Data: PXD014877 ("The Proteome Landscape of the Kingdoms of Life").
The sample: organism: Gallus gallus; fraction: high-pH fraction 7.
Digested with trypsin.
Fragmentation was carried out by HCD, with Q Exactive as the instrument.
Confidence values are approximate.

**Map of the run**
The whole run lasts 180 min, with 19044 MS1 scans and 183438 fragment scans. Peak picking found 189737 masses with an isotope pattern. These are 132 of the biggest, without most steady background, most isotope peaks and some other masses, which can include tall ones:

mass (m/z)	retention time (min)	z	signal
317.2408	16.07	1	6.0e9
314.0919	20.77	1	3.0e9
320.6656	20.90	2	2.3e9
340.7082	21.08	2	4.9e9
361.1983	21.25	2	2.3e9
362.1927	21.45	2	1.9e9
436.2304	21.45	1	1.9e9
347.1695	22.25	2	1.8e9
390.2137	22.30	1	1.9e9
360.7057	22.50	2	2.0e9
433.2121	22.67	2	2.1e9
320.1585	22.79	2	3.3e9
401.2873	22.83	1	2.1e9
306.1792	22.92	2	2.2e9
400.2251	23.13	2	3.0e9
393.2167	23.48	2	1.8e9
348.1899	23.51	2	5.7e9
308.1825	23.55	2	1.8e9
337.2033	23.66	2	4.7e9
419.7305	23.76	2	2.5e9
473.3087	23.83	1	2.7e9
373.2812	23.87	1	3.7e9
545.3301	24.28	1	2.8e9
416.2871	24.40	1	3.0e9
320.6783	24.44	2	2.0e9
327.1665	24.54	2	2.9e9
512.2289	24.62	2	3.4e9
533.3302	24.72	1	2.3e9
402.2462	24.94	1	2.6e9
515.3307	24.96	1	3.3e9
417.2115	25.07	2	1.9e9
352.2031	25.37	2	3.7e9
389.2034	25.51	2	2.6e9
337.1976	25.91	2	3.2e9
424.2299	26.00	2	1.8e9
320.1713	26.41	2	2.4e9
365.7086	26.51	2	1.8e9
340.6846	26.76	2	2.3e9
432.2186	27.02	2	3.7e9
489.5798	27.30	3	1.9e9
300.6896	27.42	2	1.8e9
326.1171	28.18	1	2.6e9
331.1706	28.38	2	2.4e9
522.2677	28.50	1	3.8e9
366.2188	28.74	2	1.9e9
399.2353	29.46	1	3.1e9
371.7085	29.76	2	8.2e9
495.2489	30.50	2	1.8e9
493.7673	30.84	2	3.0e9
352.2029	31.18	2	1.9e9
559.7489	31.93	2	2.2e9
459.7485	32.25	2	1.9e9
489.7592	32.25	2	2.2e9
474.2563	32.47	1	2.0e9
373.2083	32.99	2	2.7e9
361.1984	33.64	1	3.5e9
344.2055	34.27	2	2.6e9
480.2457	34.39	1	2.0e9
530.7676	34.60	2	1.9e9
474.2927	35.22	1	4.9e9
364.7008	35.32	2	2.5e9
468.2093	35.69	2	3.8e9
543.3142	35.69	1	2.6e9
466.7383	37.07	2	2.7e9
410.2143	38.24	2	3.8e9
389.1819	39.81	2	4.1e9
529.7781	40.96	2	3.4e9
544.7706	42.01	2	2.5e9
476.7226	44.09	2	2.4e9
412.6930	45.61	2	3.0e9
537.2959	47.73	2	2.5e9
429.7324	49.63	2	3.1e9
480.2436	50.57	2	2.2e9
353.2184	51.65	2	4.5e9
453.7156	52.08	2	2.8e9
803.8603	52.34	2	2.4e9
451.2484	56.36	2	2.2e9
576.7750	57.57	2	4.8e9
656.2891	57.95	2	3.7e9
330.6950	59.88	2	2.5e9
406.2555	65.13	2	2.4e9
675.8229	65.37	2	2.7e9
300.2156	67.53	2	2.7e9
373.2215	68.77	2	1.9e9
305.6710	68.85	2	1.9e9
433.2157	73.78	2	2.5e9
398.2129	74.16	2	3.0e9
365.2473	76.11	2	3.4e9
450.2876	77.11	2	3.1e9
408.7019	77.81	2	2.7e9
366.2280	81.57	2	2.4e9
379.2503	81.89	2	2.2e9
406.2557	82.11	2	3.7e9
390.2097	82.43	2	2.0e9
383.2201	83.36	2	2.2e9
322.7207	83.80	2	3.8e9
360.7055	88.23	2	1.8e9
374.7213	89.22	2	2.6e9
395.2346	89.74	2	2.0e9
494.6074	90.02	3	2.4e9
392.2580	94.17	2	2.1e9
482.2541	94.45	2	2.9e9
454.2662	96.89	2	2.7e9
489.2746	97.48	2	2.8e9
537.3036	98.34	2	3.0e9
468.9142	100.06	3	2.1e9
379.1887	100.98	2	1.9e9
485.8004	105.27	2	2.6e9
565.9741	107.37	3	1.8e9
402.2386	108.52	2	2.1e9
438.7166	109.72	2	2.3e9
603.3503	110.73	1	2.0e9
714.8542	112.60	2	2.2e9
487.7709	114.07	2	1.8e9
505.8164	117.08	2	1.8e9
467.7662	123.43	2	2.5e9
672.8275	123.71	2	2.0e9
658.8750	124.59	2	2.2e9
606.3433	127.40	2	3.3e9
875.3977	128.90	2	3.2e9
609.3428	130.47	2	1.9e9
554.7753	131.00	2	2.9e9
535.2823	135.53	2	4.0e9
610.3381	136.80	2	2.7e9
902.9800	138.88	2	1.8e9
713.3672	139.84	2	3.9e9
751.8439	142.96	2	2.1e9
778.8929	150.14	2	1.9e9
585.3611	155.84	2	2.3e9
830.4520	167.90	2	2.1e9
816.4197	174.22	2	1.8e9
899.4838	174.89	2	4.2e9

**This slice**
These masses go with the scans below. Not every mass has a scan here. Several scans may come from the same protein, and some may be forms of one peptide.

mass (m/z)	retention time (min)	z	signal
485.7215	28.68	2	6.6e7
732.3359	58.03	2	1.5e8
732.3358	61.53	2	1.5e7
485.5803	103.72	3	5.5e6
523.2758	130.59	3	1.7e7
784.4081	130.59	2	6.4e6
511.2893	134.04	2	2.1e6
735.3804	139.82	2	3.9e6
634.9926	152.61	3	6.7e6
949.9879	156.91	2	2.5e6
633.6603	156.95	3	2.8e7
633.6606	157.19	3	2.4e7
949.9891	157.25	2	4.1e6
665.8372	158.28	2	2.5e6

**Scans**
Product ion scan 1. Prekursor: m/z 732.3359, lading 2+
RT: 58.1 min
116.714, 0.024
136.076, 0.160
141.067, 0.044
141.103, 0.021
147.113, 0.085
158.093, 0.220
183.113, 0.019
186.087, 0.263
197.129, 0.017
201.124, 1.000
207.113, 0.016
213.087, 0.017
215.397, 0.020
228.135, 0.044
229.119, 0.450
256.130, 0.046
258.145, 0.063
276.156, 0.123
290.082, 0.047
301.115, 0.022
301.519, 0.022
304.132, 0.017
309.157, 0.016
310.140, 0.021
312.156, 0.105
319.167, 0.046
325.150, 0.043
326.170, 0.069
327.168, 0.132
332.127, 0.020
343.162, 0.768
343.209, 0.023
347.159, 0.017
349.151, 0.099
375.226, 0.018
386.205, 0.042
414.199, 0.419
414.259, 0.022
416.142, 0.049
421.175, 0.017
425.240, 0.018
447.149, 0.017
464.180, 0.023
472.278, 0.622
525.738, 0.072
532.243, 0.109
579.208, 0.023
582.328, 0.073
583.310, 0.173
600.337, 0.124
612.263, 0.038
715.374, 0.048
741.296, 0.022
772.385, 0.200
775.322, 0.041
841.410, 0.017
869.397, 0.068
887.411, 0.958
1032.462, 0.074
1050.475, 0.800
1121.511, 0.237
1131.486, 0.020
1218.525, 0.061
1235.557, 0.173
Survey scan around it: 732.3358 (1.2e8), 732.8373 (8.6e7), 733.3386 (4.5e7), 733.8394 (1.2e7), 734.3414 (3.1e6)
Leading candidate: DINAYN[+0.9840]GDQPVEK
Conf.: very high, 99%
Annotated peaks:
ion	m/z
y1 +K	147.113
y2 +E	276.156
y3 +V	375.226
y4 +P	472.278
y5 +Q	600.337
y7 +GD	772.385
y8 +N[+0.9840]	887.411
y9 +Y	1050.475
y9^2	525.738
y10 +A	1121.511
y11 +N	1235.557
b2 +DI	229.119
b3 +N	343.162
b4 +A	414.199
y2-18	258.145
y5-18	582.328
y5-17	583.310
y8-18	869.397
y9-18	1032.462
y11-17	1218.525
b3-18	325.150
a2	201.124
a4	386.205
internal-NA-28	158.093
internal-NA	186.087
internal-PV	197.129
internal-IN	228.135
internal-GDQ	301.115
internal-PVE	326.170
internal-NAY	349.151
internal-N[+0.9840]GDQ	416.142
internal-NAYN[+0.9840]	464.180
immonium Y	136.076

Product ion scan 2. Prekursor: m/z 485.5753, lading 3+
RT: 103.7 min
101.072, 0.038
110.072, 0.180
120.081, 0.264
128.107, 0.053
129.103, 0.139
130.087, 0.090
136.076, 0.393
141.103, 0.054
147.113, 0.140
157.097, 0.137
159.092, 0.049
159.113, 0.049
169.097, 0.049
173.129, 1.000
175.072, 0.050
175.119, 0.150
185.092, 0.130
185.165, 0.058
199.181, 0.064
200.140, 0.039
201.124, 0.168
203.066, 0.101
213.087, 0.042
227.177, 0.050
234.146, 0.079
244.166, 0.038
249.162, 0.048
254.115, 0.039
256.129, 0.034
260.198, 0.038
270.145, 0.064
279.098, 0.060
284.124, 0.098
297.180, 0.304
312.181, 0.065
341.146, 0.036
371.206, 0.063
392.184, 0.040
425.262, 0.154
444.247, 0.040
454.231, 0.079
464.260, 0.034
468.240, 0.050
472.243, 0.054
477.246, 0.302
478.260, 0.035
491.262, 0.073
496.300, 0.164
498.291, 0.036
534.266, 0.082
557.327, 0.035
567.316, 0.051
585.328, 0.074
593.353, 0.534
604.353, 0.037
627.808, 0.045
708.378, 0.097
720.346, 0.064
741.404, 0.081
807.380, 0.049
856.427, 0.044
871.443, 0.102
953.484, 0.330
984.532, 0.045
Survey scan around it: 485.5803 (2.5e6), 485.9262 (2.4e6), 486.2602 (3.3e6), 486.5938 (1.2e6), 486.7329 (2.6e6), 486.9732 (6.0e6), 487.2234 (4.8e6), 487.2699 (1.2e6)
Leading candidate: SIDSVPDHLAWSK
Conf.: high, 90%
Annotated peaks:
ion	m/z
y1 +K	147.113
y2 +S	234.146
y4 +AW	491.262
y6 +HL	741.404
y6^2	371.206
y7 +D	856.427
y8 +P	953.484
y8^2	477.246
y11^2 +DSV	627.808
b2 +SI	201.124
y1-18	129.103
y1-17	130.087
y8-18^2	468.240
a2	173.129
internal-PDHLA	534.266
internal-PDHLAW	720.346
immonium H	110.072
immonium W	159.092

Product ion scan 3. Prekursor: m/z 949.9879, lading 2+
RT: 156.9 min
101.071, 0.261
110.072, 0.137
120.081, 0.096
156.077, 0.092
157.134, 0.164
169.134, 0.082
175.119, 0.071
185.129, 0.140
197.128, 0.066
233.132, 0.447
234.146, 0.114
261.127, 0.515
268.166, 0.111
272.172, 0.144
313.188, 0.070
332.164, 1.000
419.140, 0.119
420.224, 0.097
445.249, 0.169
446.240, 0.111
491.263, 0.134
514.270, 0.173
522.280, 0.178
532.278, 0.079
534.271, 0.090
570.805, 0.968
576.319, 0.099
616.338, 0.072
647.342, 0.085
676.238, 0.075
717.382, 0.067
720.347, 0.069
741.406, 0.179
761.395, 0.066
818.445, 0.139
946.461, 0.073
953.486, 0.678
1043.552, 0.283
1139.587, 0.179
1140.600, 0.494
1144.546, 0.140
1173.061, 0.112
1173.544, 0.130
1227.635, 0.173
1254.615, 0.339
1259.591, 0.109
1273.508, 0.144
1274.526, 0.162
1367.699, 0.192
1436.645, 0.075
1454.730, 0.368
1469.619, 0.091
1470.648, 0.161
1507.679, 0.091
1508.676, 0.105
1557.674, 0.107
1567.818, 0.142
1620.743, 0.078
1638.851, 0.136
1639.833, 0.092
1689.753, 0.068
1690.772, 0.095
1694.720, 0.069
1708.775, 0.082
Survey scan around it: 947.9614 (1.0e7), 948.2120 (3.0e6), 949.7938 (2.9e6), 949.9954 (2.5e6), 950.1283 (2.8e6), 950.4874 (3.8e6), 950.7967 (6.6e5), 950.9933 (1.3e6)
Compared with scan 2, the neutral mass is about 444.26 Da heavier. Shared peaks include scan 2's y2, y4, y6 and y8.
Leading candidate: M[+15.9949]IALSIDSVPDHLAWSK
Conf.: very high, 99%
Annotated peaks:
ion	m/z
y2 +SK	234.146
y3 +W	420.224
y4 +A	491.263
y6 +HL	741.406
y8 +PD	953.486
y10 +SV	1139.587
y11 +D	1254.615
y12 +I	1367.699
y13 +S	1454.730
y14 +L	1567.818
y15 +A	1638.851
b2 +M[+15.9949]I	261.127
b3 +A	332.164
b4 +L	445.249
b5 +S	532.278
b10	1043.552
b2-64	197.128
b3-64	268.166
b5-18	514.270
a2	233.132
internal-IA-28	157.134
internal-IA	185.129
internal-PDHLA	534.271
internal-PDHLAW	720.347
immonium H	110.072

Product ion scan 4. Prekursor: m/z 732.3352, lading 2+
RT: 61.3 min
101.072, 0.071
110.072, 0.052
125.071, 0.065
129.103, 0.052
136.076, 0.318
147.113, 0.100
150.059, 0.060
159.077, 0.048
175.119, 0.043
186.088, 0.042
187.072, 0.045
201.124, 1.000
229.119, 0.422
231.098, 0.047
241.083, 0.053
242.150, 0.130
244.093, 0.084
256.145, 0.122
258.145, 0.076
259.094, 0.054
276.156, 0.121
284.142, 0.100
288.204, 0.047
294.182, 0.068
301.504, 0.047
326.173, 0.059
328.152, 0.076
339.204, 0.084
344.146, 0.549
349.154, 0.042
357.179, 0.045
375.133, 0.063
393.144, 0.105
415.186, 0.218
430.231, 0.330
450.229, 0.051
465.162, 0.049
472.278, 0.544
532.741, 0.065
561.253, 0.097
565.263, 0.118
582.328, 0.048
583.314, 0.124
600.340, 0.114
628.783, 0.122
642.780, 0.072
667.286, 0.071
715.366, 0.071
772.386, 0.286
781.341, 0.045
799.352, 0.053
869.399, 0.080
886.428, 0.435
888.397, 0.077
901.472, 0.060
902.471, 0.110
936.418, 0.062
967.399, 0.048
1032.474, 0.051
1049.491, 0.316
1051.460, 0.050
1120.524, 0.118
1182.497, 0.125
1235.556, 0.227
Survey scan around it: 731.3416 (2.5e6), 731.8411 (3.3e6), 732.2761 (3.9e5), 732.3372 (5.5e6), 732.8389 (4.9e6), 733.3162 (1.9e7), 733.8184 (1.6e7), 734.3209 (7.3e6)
The same precursor as scan 1, but 3 min later. A modification may sit on another residue here, which would move the fragments between the two sites. The peaks in common include that scan's b2, y1, y2, y4, y5, y7 and y11.
Leading candidate: DIN[+0.9840]AYNGDQPVEK
Conf.: very high, 99%
Annotated peaks:
ion	m/z
y1 +K	147.113
y2 +E	276.156
y4 +PV	472.278
y5 +Q	600.340
y6 +D	715.366
y7 +G	772.386
y8 +N	886.428
y9 +Y	1049.491
y10 +A	1120.524
y11 +N[+0.9840]	1235.556
b2 +DI	229.119
b3 +N[+0.9840]	344.146
b4 +A	415.186
y1-18	129.103
y2-18	258.145
y5-18	582.328
y5-17	583.314
y8-17	869.399
y9-17	1032.474
a2	201.124
internal-N[+0.9840]A-28	159.077
internal-N[+0.9840]A	187.072
internal-DQ	244.093
internal-PVE	326.173
internal-AYN	349.154
immonium Q	101.072
immonium Y	136.076

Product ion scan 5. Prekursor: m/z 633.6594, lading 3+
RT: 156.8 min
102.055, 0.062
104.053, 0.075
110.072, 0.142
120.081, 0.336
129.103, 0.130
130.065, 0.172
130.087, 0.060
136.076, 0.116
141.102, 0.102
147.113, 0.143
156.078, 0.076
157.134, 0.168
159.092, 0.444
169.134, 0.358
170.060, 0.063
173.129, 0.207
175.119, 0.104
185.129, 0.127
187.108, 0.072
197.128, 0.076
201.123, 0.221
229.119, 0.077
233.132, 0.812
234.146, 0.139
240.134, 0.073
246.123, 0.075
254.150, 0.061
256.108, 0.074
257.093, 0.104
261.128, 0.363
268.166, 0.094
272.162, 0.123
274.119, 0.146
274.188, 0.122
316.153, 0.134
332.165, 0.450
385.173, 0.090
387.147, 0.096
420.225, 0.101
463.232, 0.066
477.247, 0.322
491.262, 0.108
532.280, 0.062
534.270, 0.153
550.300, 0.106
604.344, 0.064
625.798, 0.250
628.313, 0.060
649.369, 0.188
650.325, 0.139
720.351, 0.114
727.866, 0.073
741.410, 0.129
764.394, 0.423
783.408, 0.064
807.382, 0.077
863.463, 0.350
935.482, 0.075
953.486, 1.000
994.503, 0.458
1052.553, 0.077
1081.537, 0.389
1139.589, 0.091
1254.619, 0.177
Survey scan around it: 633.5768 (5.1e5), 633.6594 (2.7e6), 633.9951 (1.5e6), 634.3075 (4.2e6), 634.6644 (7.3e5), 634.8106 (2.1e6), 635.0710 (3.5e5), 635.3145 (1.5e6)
Same neutral mass as scan 3, at another charge and at about the same time. The peaks in common include that scan's b5, y2, y3, y4, y6, y8, y10 and y11.
Leading candidate: M[+15.9949]IALSIDSVPDHLAWSK
Conf.: very high, 99%
Annotated peaks:
ion	m/z
y1 +K	147.113
y2 +S	234.146
y3 +W	420.225
y4 +A	491.262
y5 +L	604.344
y6 +H	741.410
y8 +PD	953.486
y8^2	477.247
y9 +V	1052.553
y10 +S	1139.589
y11 +D	1254.619
y13^2 +SI	727.866
b2 +M[+15.9949]I	261.128
b3 +A	332.165
b5 +LS	532.280
y1-18	129.103
y1-17	130.087
y8-18	935.482
b2-64	197.128
b3-64	268.166
a2	233.132
internal-IA-28	157.134
internal-LS-28	173.129
internal-IA	185.129
internal-SV	187.108
internal-LS	201.123
internal-ID	229.119
internal-WS-28	246.123
internal-ALS-18	254.150
internal-WS-18	256.108
internal-ALS	272.162
internal-WS	274.119
internal-SID	316.153
internal-PDHL	463.232
internal-PDHLA	534.270
internal-PDHLAW	720.351
immonium M	104.053
immonium H	110.072
immonium W	159.092

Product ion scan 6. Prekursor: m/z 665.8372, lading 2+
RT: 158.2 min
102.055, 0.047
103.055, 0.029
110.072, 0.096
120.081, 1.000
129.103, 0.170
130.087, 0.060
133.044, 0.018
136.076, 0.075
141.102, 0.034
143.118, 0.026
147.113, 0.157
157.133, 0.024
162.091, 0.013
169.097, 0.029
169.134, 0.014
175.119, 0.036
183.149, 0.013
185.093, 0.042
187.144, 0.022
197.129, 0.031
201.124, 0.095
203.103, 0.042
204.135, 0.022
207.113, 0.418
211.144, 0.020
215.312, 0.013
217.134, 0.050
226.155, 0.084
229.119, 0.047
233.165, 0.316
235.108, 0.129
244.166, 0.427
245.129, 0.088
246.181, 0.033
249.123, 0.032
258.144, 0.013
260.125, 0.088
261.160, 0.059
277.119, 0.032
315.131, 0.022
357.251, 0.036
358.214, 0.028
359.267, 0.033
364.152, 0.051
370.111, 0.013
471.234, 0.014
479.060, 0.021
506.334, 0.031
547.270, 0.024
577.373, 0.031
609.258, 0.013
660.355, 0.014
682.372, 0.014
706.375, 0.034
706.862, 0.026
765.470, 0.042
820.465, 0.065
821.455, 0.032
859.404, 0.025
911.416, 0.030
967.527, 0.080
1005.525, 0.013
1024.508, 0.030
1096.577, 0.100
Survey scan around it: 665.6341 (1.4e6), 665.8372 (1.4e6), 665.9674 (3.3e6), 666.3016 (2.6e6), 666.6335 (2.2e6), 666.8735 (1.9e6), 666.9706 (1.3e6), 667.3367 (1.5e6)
Leading candidate: SFEFNEAFLVK
Conf.: very high, 99%
Annotated peaks:
ion	m/z
y1 +K	147.113
y2 +V	246.181
y3 +L	359.267
y4 +F	506.334
y5 +A	577.373
y7 +NE	820.465
y8 +F	967.527
y9 +E	1096.577
b2 +SF	235.108
b3 +E	364.152
y1-18	129.103
y1-17	130.087
a2	207.113
internal-FL-28	233.165
internal-FE-28	249.123
internal-FL	261.160
internal-FE	277.119
internal-NEA	315.131
immonium E	102.055
immonium F	120.081

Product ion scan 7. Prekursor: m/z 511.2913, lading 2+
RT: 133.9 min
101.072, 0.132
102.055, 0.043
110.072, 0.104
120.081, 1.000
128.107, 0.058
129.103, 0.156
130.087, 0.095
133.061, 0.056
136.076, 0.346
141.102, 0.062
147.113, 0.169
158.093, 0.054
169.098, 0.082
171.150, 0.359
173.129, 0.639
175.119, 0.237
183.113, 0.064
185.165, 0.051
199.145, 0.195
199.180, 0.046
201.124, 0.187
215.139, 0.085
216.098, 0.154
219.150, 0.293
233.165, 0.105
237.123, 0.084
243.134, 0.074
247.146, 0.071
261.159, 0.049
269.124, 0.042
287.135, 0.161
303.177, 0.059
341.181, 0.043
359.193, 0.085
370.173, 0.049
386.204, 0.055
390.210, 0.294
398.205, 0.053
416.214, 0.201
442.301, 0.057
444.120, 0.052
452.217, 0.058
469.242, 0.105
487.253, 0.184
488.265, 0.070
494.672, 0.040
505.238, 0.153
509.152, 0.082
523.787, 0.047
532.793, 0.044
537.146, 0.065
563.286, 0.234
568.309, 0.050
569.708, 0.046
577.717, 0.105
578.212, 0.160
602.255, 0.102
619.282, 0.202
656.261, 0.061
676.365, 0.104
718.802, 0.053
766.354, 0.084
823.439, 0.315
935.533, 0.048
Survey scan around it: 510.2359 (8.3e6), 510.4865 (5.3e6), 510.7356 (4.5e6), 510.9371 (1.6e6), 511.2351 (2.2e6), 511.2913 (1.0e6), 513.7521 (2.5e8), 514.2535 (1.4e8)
Leading candidate: VVFIFGPDK
Conf.: high, 95%
Annotated peaks:
ion	m/z
y1 +K	147.113
y3 +PD	359.193
y4 +G	416.214
y5 +F	563.286
y6 +I	676.365
y7 +F	823.439
b2 +VV	199.145
y1-18	129.103
y1-17	130.087
y3-18	341.181
y4-18	398.205
a2	171.150
immonium F	120.081

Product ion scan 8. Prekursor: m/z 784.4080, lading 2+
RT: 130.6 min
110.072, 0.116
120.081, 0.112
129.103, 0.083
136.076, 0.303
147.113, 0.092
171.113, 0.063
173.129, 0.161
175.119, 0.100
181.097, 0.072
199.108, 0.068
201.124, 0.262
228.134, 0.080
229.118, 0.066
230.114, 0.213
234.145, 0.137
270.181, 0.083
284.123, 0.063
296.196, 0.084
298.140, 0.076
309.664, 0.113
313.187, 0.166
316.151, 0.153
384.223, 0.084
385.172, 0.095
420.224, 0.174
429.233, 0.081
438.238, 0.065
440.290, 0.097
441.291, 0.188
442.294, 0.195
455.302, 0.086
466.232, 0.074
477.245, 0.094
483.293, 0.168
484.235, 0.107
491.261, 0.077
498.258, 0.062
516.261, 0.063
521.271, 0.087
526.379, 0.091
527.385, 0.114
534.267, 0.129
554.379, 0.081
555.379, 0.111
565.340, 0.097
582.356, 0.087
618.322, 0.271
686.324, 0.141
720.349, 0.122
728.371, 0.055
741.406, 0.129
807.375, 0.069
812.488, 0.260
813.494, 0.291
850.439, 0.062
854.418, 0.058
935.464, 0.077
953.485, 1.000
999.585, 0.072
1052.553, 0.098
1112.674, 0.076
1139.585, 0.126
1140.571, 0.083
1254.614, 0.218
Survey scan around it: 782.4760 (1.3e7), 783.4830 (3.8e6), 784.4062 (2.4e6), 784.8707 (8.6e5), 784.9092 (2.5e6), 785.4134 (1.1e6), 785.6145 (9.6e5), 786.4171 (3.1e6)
Against scan 2, this peptide measures about 113.10 Da heavier. Shared peaks include scan 2's y1, y2, y4, y6, y8 and y8^2.
Leading candidate: LSIDSVPDHLAWSK
Conf.: very high, 99%
Annotated peaks:
ion	m/z
y1 +K	147.113
y2 +S	234.145
y3 +W	420.224
y4 +A	491.261
y6 +HL	741.406
y8 +PD	953.485
y8^2	477.245
y9 +V	1052.553
y10 +S	1139.585
y11 +D	1254.614
b2 +LS	201.124
b4 +ID	429.233
y1-18	129.103
b3-18	296.196
b5-18	498.258
a2	173.129
internal-SID-18	298.140
internal-SID	316.151
internal-PDHLA	534.267
internal-PDHLAW	720.349
immonium H	110.072

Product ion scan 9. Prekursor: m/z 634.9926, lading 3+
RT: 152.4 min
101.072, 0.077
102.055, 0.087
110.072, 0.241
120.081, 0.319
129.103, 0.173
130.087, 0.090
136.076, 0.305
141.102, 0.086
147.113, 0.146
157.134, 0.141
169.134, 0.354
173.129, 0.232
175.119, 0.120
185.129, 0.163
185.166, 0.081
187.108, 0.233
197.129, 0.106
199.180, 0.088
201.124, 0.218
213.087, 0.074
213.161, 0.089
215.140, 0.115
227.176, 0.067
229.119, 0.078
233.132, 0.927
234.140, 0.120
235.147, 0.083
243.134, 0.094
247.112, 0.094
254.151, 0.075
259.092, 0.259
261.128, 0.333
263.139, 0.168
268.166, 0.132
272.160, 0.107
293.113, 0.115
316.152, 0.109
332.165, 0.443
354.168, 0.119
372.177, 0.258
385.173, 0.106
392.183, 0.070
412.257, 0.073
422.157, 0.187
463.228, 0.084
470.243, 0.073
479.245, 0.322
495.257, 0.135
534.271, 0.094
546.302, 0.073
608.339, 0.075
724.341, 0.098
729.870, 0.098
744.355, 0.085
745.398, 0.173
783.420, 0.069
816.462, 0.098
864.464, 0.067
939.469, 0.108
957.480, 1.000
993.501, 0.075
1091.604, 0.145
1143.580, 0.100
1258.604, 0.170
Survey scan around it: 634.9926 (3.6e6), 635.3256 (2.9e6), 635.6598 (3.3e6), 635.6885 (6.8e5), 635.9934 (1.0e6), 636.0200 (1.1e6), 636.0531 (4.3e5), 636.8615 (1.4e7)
Compared with scan 3, the neutral mass is about 3.99 Da heavier. Shared peaks include scan 3's b2 and b3. Moved by the same mass: scan 3's y4 to 495.257, y6 to 745.398, y8 to 957.480, y10 to 1143.580, y11 to 1258.604.
Leading candidate: M[+15.9949]IALSIDSVPDHLAW[+3.9949]SK
Conf.: high, 85%
Annotated peaks:
ion	m/z
y1 +K	147.113
y4 +AW[+3.9949]S	495.257
y5 +L	608.339
y6 +H	745.398
y8 +PD	957.480
y8^2	479.245
y10 +SV	1143.580
y11 +D	1258.604
y13^2 +SI	729.870
b2 +M[+15.9949]I	261.128
b3 +A	332.165
y1-18	129.103
y1-17	130.087
y8-18	939.469
y8-18^2	470.243
b2-64	197.129
b3-64	268.166
a2	233.132
internal-IA-28	157.134
internal-LS-28	173.129
internal-IA	185.129
internal-SV	187.108
internal-LS	201.124
internal-PD	213.087
internal-ID	229.119
internal-ALS-18	254.151
internal-ALS	272.160
internal-SID	316.152
internal-PDHL	463.228
internal-PDHLA	534.271
internal-PDHLAW[+3.9949]	724.341
immonium H	110.072

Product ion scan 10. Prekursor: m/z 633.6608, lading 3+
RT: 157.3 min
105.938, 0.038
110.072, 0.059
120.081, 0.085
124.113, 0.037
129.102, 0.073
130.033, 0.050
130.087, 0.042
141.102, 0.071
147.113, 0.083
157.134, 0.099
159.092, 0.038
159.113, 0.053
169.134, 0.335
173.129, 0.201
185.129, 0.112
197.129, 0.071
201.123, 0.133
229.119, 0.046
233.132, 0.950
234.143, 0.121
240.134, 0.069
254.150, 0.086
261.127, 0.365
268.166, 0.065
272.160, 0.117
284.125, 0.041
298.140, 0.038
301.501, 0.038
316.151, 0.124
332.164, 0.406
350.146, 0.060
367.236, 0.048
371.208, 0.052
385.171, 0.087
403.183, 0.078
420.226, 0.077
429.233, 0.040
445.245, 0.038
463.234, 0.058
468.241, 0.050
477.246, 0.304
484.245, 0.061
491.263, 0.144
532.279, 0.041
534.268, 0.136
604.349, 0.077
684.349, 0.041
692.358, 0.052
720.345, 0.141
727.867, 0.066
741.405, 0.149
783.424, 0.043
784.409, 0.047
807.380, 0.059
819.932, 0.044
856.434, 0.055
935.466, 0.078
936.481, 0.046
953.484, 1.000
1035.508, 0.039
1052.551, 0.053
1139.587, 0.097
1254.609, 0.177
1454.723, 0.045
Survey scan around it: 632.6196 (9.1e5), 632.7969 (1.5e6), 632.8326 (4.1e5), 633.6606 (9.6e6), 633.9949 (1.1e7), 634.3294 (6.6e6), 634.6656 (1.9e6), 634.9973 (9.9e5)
Same neutral mass as scan 3, in a different charge state and at about the same time. The peaks in common include scan 3's y2, y3, y4, y6, y8, y10, y11 and y13.
Leading candidate: M[+15.9949]IALSIDSVPDHLAWSK
Conf.: very high, 99%
Annotated peaks:
ion	m/z
y1 +K	147.113
y2 +S	234.143
y3 +W	420.226
y4 +A	491.263
y5 +L	604.349
y6 +H	741.405
y6^2	371.208
y7 +D	856.434
y8 +P	953.484
y8^2	477.246
y9 +V	1052.551
y10 +S	1139.587
y11 +D	1254.609
y12^2 +I	684.349
y13 +S	1454.723
y13^2	727.867
y14^2 +L	784.409
y15^2 +A	819.932
b2 +M[+15.9949]I	261.127
b3 +A	332.164
b4 +L	445.245
b5 +S	532.279
y1-18	129.102
y1-17	130.087
y8-18	935.466
y8-18^2	468.241
b2-64	197.129
b3-64	268.166
b8-64	783.424
a2	233.132
internal-IA-28	157.134
internal-LS-28	173.129
internal-IA	185.129
internal-LS	201.123
internal-ID	229.119
internal-ALS-18	254.150
internal-ALS	272.160
internal-SID-18	298.140
internal-SID	316.151
internal-PDH	350.146
internal-SIDS	403.183
internal-LSID	429.233
internal-PDHLA	534.268
internal-PDHLAW	720.345
immonium H	110.072
immonium W	159.092

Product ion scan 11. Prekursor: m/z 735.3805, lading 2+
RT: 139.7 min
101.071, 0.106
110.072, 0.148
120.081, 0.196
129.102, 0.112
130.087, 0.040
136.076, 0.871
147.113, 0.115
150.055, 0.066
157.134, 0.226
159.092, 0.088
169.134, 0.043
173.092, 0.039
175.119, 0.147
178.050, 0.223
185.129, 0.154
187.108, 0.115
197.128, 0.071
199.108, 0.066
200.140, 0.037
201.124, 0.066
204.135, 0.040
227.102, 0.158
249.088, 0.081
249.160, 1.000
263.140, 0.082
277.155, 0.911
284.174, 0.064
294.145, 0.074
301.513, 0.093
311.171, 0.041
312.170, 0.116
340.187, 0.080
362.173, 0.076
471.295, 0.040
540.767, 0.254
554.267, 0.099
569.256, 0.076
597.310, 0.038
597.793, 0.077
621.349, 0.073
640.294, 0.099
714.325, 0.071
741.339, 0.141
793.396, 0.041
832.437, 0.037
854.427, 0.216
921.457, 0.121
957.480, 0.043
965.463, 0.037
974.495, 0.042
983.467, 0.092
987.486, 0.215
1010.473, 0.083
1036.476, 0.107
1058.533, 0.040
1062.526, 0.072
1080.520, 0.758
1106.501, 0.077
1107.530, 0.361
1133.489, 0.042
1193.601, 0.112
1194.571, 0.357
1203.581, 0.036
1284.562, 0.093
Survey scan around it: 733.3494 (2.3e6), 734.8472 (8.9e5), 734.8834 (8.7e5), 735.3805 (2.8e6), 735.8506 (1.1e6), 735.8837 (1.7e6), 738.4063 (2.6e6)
Leading candidate: YLLPELTASDYGK
Conf.: very high, 99%
Annotated peaks:
ion	m/z
y1 +K	147.113
y2 +G	204.135
y5 +SDY	569.256
y6 +A	640.294
y7 +T	741.339
y8 +L	854.427
y9 +E	983.467
y10 +P	1080.520
y10^2	540.767
y11 +L	1193.601
y11^2	597.310
b2 +YL	277.155
y1-18	129.102
y1-17	130.087
y2-17	187.108
y7-18^2	362.173
y9-18	965.463
a2	249.160
internal-TA	173.092
internal-PE-28	199.108
internal-PE	227.102
internal-LPE	340.187
immonium Y	136.076

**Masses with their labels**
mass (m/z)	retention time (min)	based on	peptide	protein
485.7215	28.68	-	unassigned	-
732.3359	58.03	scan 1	DINAYN[+0.9840]GDQPVEK	PRDX6
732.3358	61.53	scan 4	DIN[+0.9840]AYNGDQPVEK	PRDX6
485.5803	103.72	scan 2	SIDSVPDHLAWSK	PRDX6
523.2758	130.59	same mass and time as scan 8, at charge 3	LSIDSVPDHLAWSK	PRDX6
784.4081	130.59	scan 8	LSIDSVPDHLAWSK	PRDX6
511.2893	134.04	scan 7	VVFIFGPDK	PRDX6
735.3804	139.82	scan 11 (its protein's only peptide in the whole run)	YLLPELTASDYGK	NFI1 (rests on one peptide)
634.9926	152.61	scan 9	M[+15.9949]IALSIDSVPDHLAW[+3.9949]SK	PRDX6
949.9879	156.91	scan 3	M[+15.9949]IALSIDSVPDHLAWSK	PRDX6
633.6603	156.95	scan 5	M[+15.9949]IALSIDSVPDHLAWSK	PRDX6
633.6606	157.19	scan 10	M[+15.9949]IALSIDSVPDHLAWSK	PRDX6
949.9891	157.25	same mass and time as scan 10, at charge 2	M[+15.9949]IALSIDSVPDHLAWSK	PRDX6
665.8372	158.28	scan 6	SFEFNEAFLVK	MTMR3

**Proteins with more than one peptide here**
- Scans 1, 2, 3, 4, 5, 7, 8, 9 and 10: 5 peptides of Peroxiredoxin-6 (PRDX6, Q5ZJF4). These scans cover residues 67-96 and 132-140 of its 224 residues.